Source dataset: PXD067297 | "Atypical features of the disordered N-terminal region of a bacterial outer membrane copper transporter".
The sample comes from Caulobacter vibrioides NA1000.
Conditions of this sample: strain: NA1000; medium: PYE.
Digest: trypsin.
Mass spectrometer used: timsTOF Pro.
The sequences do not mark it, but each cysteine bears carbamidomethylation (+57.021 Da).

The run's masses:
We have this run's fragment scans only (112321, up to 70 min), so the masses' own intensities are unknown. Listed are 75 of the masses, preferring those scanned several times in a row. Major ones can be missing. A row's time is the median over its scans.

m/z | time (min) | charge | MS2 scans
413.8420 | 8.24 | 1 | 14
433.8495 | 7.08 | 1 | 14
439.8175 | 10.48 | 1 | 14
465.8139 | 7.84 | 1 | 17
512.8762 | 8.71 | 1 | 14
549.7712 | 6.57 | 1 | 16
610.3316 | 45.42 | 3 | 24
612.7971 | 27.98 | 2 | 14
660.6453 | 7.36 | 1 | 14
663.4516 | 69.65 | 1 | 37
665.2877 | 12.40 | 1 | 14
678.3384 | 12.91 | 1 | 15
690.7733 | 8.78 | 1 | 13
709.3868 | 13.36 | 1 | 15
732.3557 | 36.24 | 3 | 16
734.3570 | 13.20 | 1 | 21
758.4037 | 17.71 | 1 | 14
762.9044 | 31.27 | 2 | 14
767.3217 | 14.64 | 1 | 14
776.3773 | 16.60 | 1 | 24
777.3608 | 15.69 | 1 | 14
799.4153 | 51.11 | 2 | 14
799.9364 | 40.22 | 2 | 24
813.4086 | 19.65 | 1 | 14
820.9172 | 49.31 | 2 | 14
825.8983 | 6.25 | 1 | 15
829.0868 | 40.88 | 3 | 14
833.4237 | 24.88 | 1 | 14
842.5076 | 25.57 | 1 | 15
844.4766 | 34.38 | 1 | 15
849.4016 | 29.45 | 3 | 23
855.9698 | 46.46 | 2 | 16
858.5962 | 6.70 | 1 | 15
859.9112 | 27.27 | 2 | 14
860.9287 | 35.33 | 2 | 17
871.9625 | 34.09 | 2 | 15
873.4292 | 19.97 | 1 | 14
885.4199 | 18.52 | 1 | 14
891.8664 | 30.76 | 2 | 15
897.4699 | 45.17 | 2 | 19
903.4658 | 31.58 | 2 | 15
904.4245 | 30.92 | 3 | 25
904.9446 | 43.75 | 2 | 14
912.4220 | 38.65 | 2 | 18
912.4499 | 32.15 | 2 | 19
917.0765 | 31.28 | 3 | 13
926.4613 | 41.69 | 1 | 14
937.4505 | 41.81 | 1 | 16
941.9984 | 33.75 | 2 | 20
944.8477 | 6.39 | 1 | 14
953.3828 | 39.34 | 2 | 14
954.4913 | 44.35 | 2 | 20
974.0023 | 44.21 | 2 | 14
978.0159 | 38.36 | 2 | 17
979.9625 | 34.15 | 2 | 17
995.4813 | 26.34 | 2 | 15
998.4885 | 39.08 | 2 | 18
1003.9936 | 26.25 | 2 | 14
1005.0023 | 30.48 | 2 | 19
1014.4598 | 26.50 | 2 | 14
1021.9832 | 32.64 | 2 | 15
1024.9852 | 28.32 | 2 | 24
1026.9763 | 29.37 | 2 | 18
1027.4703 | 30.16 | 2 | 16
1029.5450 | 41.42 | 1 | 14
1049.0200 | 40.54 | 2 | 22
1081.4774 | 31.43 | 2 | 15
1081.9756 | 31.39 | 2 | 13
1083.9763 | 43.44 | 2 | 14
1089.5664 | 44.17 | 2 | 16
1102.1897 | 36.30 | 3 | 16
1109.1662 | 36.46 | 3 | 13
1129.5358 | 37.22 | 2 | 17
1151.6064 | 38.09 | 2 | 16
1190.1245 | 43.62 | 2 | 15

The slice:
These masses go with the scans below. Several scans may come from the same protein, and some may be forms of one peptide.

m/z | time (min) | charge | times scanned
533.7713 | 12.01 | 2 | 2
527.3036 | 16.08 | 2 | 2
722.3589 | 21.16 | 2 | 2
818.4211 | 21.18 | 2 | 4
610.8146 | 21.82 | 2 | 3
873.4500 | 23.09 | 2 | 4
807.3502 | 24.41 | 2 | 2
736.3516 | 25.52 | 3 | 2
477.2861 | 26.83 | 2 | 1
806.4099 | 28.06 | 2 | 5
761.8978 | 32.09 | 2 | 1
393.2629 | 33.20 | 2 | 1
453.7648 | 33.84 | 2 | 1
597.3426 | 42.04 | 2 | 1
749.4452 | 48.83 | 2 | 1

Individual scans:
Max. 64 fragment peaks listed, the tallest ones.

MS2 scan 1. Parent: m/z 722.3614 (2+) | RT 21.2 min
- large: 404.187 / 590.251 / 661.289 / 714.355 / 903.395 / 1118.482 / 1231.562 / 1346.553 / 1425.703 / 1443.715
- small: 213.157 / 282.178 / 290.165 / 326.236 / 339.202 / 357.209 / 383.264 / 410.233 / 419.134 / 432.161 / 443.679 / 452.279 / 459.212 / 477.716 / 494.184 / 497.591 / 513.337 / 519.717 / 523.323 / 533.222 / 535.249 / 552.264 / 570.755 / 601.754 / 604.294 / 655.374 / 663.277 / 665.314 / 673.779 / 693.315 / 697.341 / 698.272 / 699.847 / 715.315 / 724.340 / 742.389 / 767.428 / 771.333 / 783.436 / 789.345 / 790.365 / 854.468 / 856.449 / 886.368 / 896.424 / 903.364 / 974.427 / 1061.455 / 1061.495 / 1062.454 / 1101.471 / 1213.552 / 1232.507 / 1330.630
Annotation: 213.157 [b2], 357.209 [VLGS internal], 383.264 [b4], 404.187 [y3], 443.679 [y8-NH3++], 452.279 [b5-H2O], 523.323 [b6-H2O], 590.251 [y5], 655.374 [b7], 661.289 [y6], 771.333 [y7-H2O], 783.436 [b8], 789.345 [y7], 854.468 [b9], 886.368 [y8-NH3], 903.395 [y8], 974.427 [y9], 1061.455 [y10], 1062.454 [y10 isotope], 1118.482 [y11], 1213.552 [y12-H2O], 1231.562 [y12], 1330.630 [y13], 1443.715 [prec]
Best hit: IVLGSANQAGEDNR [99%]

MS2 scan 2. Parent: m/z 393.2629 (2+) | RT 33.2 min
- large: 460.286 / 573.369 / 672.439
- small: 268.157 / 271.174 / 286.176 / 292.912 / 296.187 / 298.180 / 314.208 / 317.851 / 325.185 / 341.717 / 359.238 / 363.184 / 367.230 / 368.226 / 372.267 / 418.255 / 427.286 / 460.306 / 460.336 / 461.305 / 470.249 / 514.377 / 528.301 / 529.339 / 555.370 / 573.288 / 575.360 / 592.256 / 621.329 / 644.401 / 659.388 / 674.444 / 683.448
Annotation: 271.174 [y2-NH3], 286.176 [LTA internal], 314.208 [VLT internal], 359.238 [y3], 427.286 [b4], 460.286 [y4], 573.369 [y5], 672.439 [y6]
Best hit: LVLTALR [98%]

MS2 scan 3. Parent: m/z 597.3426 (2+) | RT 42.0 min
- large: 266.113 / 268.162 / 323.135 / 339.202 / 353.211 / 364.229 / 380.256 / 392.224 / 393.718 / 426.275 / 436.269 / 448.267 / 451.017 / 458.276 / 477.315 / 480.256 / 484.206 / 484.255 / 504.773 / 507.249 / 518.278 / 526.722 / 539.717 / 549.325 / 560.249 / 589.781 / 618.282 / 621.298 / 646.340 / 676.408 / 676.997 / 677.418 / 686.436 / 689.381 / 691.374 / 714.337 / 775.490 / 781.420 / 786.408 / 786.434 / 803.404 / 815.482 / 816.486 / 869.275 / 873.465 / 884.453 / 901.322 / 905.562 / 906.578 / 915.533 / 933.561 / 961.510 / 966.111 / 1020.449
Annotation: 364.229 [b3], 458.276 [b9-H2O++], 477.315 [b4], 518.278 [y5], 646.340 [y6], 676.408 [b6], 775.490 [b7], 815.482 [b8-NH3], 915.533 [b9-H2O], 933.561 [b9]
Best hit: LHLLAQVGTLE [99%]

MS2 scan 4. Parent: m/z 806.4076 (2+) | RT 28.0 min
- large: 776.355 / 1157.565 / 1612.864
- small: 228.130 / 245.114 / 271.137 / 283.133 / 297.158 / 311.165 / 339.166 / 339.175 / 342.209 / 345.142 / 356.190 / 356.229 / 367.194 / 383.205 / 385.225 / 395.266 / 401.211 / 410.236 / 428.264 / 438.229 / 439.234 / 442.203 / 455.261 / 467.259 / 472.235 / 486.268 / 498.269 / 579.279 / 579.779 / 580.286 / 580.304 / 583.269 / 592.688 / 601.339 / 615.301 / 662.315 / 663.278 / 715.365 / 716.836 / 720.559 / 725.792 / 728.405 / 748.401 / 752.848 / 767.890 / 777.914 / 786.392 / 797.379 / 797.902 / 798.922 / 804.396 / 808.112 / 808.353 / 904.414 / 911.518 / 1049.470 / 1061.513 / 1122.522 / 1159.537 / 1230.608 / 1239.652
Annotation: 271.137 [b3], 356.190 [GNLA internal], 367.194 [b4-NH3], 383.205 [y3-H2O], 401.211 [y3], 438.229 [b5-NH3], 455.261 [b5], 579.279 [y10++], 579.779 [y10++ isotope], 776.355 [y6], 797.902 [prec-NH3++], 904.414 [y7], 1157.565 [y10]
Best hit: VGNLAPGVQPYDPER [75%]; something else [25%]

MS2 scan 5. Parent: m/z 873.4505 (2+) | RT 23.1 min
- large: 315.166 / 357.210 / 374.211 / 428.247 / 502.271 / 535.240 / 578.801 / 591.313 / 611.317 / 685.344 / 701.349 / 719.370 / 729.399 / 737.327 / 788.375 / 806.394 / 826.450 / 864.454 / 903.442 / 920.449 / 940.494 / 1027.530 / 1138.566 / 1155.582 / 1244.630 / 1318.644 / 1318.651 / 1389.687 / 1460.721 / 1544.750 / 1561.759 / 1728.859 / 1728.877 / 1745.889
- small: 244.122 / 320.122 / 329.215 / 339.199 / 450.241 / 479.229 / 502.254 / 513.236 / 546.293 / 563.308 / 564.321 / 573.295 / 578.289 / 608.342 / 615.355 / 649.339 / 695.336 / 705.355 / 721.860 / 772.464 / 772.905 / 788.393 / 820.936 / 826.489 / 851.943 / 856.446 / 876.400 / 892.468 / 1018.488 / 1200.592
Annotation: 329.215 [a4], 339.199 [b4-H2O], 357.210 [b4], 374.211 [y3], 428.247 [b5], 502.271 [y4], 573.295 [b6-H2O], 578.289 [y10++], 591.313 [b6], 615.355 [y5], 695.336 [y12++], 701.349 [b7-H2O], 719.370 [b7], 721.860 [y13-H2O++], 729.399 [y6], 788.393 [b8-H2O], 806.394 [b8], 826.450 [y7], 864.454 [prec-H2O++], 920.449 [b9], 940.494 [y8], 1027.530 [y9], 1138.566 [y10-NH3], 1155.582 [y10], 1244.630 [b12], 1318.651 [y11], 1389.687 [y12], 1460.721 [y13], 1544.750 [y14-NH3], 1561.759 [y14], 1745.889 [prec]
Best hit: AITAAYQSNPNIQAQR [99%]

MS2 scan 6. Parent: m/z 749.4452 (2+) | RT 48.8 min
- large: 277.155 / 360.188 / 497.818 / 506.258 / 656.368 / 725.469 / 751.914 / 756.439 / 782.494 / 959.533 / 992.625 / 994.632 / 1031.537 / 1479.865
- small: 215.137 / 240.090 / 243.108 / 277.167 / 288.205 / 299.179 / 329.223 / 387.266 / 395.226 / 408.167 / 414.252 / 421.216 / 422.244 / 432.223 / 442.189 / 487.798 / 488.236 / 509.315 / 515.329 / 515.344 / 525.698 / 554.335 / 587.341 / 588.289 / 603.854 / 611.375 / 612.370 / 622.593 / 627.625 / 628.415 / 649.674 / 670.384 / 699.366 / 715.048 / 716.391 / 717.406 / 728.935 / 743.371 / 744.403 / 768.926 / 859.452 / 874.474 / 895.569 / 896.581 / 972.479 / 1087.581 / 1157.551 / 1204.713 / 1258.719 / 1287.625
Annotation: 277.155 [b2], 288.205 [y2], 360.188 [b3-H2O], 387.266 [y3], 506.258 [b4], 515.329 [y4], 611.375 [y11++], 628.415 [y5], 699.366 [b6-NH3], 716.391 [b6], 725.469 [y6], 782.494 [y7], 895.569 [y8], 992.625 [y9], 1204.713 [y11-NH3]
Best hit: YLTQPLGPLQVIR [99%]

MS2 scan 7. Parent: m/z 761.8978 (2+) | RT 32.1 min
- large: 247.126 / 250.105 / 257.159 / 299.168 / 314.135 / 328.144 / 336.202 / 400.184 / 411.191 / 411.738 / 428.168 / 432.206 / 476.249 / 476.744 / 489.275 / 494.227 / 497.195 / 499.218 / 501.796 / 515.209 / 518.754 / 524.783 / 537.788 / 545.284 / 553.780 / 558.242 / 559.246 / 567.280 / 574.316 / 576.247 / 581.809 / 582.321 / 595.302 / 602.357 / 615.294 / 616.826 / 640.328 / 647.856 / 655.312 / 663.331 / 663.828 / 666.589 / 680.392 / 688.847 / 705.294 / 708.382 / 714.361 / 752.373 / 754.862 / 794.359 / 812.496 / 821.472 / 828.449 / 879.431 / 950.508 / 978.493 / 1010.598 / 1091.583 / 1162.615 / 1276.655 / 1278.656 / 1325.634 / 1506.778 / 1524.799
Annotation: 247.126 [y2], 432.206 [y5], 545.284 [y6], 553.780 [y11-NH3++], 581.809 [b12++], 879.431 [b9], 978.493 [b10], 1091.583 [b11], 1162.615 [b12], 1276.655 [b14]
Best hit: AIASGHNDLVIAGGVE [70%]; something else [30%]

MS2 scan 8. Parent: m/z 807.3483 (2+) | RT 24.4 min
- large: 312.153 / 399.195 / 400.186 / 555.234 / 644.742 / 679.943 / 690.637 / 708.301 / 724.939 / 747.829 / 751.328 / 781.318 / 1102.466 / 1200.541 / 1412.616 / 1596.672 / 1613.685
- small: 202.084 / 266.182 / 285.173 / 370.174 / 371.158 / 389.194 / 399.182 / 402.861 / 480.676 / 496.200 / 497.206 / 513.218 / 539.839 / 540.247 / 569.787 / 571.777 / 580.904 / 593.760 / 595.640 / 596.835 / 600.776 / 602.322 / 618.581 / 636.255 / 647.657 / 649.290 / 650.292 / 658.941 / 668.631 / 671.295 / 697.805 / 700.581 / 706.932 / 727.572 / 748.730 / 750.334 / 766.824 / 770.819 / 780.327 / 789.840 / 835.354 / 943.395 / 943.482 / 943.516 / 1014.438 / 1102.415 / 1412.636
Annotation: 202.084 [b2], 399.195 [y3], 496.200 [b5-NH3], 600.776 [y10++], 649.290 [y5], 671.295 [b7], 697.805 [y12-H2O++], 750.334 [y13++], 780.327 [y6], 943.395 [y7], 1014.438 [y8], 1200.541 [y10], 1412.616 [y12], 1613.685 [prec]
Best hit: NSPDVSAYMYSDHK [99%]

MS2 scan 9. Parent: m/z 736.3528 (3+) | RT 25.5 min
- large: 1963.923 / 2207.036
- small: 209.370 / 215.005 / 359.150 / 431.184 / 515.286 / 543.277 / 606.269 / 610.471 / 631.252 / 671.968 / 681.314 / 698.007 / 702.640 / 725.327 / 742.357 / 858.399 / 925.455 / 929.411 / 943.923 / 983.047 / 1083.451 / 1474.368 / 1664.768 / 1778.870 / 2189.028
Annotation: 359.150 [b3], 543.277 [b5], 606.269 [y10++], 698.007 [y18+++], 725.327 [y5], 1083.451 [y9], 1664.768 [y14], 1963.923 [y17], 2207.036 [prec]
Best hit: DKDALPDQLKDDGAYCQVR [90%]

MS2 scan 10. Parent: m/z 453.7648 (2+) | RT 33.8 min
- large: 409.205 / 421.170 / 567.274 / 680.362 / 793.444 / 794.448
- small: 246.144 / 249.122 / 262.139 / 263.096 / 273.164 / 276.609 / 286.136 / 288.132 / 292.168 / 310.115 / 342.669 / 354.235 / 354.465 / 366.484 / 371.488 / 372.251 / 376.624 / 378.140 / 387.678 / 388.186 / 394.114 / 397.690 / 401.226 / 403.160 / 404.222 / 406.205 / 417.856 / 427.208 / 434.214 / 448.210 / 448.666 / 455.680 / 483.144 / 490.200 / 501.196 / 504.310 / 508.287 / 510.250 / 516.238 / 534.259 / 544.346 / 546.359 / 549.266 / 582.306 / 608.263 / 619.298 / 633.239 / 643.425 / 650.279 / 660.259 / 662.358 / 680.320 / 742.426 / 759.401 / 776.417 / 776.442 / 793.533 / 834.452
Annotation: 249.122 [TF internal], 262.139 [y2], 409.205 [y3], 421.170 [GTFD internal], 510.250 [y4], 549.266 [y5-H2O], 567.274 [y5], 662.358 [y6-H2O], 680.362 [y6], 742.426 [b7-H2O], 776.417 [y7-NH3], 793.444 [y7]
Best hit: LIIGTFDK [99%]

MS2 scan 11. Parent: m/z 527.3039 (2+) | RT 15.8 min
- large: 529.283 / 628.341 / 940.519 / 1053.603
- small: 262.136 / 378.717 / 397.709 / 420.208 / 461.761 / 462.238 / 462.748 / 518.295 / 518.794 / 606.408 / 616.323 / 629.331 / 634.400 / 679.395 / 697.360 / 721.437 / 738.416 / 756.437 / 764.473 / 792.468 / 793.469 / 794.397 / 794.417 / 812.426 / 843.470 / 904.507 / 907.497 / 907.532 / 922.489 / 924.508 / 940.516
Annotation: 262.136 [y2], 420.208 [y4], 461.761 [y9-H2O++], 518.295 [prec-H2O++], 518.794 [prec-NH3++], 606.408 [a6], 616.323 [y6], 634.400 [b6], 721.437 [b7], 764.473 [a8], 792.468 [b8], 843.470 [y8], 907.497 [b9], 940.519 [y9], 1053.603 [prec]
Best hit: LPARPVSADK [99%]

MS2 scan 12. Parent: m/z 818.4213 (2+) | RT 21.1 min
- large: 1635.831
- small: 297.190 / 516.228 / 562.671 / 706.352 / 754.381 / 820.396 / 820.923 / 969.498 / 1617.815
Annotation: 297.190 [b3], 516.228 [y5], 754.381 [b8], 969.498 [y9], 1635.831 [prec]
Best hit: KPAPGDTSPIRPPSSE [85%]; something else [15%]

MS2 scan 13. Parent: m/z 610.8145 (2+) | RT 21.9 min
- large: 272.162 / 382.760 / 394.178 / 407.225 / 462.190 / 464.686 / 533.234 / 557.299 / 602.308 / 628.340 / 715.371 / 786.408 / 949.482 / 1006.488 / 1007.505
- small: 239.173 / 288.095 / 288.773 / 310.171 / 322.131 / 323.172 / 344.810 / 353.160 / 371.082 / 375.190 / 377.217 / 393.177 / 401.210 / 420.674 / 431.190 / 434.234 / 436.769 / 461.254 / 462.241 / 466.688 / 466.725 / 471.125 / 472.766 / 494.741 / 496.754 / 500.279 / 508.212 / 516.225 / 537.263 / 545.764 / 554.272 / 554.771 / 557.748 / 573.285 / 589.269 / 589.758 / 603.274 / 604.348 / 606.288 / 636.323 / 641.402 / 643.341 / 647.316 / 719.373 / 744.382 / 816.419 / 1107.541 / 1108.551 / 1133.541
Annotation: 272.162 [b3], 393.177 [TGYA internal], 401.210 [y3], 466.725 [y9-NH3++], 494.741 [y10-H2O++], 500.279 [y4], 545.764 [y11-NH3++], 554.272 [y11++], 557.299 [y5], 602.308 [prec-NH3++], 628.340 [y6], 715.371 [y7], 786.408 [y8], 949.482 [b10], 1006.488 [y10], 1107.541 [y11], 1108.551 [y11 isotope]
Best hit: ITGYASAGVEPR [99%]

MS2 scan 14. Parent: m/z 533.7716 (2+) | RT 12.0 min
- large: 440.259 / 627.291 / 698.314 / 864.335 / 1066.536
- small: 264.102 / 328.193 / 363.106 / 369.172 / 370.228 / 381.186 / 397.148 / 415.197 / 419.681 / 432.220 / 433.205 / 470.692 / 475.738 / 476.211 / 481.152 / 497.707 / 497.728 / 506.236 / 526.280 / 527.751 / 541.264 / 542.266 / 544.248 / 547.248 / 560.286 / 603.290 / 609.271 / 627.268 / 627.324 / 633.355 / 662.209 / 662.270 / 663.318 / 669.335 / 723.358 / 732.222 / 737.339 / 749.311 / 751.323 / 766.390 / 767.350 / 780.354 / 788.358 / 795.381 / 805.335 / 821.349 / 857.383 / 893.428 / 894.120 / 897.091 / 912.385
Annotation: 381.186 [b4-NH3], 440.259 [y4], 609.271 [b6-H2O], 627.291 [b6], 669.335 [y6], 698.314 [b7], 766.390 [y7], 795.381 [b8]
Best hit: GSRPNDAPPR [99%]

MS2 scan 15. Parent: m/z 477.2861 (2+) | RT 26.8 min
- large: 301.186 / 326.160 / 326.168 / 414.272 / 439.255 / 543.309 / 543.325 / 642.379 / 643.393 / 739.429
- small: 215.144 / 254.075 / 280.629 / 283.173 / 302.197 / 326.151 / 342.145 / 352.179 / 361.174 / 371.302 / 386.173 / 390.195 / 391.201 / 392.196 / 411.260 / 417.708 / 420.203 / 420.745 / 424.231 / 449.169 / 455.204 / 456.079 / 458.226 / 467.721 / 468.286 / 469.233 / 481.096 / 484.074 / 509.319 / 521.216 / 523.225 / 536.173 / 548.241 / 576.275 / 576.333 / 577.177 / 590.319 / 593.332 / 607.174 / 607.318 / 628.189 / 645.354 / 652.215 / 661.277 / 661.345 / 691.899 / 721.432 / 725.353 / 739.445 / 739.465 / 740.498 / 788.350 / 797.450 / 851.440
Annotation: 283.173 [y3-H2O], 301.186 [y3], 326.168 [PVE internal], 411.260 [b4], 414.272 [y4], 420.745 [y8++], 439.255 [PVEI internal], 468.286 [prec-H2O++], 543.309 [y5], 593.332 [PVEIPG internal], 642.379 [y6], 721.432 [y7-H2O], 739.429 [y7]
Best hit: ITPVEIPGK [99%]

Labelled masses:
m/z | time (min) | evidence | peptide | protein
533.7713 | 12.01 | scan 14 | GSRPNDAPPR | cpaE
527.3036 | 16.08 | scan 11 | LPARPVSADK | rsaFa
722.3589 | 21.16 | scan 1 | IVLGSANQAGEDNR | 3-oxoadipyl-CoA thiolase (A0A0H3C9X2)
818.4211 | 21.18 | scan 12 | KPAPGDTSPIRPPSSE | rsaFa
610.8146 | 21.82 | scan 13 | ITGYASAGVEPR | 3-oxoadipyl-CoA thiolase (A0A0H3C9X2)
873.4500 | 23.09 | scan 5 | AITAAYQSNPNIQAQR | rsaFa
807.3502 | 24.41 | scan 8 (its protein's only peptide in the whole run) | NSPDVSAYMYSDHK | flmH (rests on one peptide)
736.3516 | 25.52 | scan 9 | DKDALPDQLKDDGAYCQVR | TetR-family transcriptional regulator (A0A0H3CA16)
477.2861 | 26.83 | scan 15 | ITPVEIPGK | 3-oxoadipyl-CoA thiolase (A0A0H3C9X2)
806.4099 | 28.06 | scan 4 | VGNLAPGVQPYDPER (uncertain) | rsaFa, if the peptide is right
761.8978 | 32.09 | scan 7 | AIASGHNDLVIAGGVE (uncertain) | 3-oxoadipyl-CoA thiolase (A0A0H3C9X2), if the peptide is right
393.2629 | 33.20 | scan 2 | LVLTALR | 3-oxoadipyl-CoA thiolase (A0A0H3C9X2)
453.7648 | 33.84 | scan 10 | LIIGTFDK | rsaFa
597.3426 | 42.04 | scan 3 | LHLLAQVGTLE | rsaFa
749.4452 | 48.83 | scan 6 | YLTQPLGPLQVIR | cpaE

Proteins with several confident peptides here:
- Scans 1, 2, 13 and 15: 4 peptides of 3-oxoadipyl-CoA thiolase (CCNA_02490, A0A0H3C9X2). These scans cover residues 52-65, 205-213, 280-291 and 364-370 of its 399 residues. Scan 7 may belong here too.
- Scans 3, 5, 10, 11 and 12: 5 peptides of Type I secretion outer membrane protein RsaFa (rsaFa, A0A0H3C731). These scans cover residues 38-53, 421-431, 461-468 and 477-502 of its 527 residues. Scan 4 may belong here too.
- Scans 6 and 14: 2 peptides of Pilus assembly ATPase CpaE (cpaE, A0A0H3CAK9). These scans cover residues 230-242 and 419-428 of its 517 residues.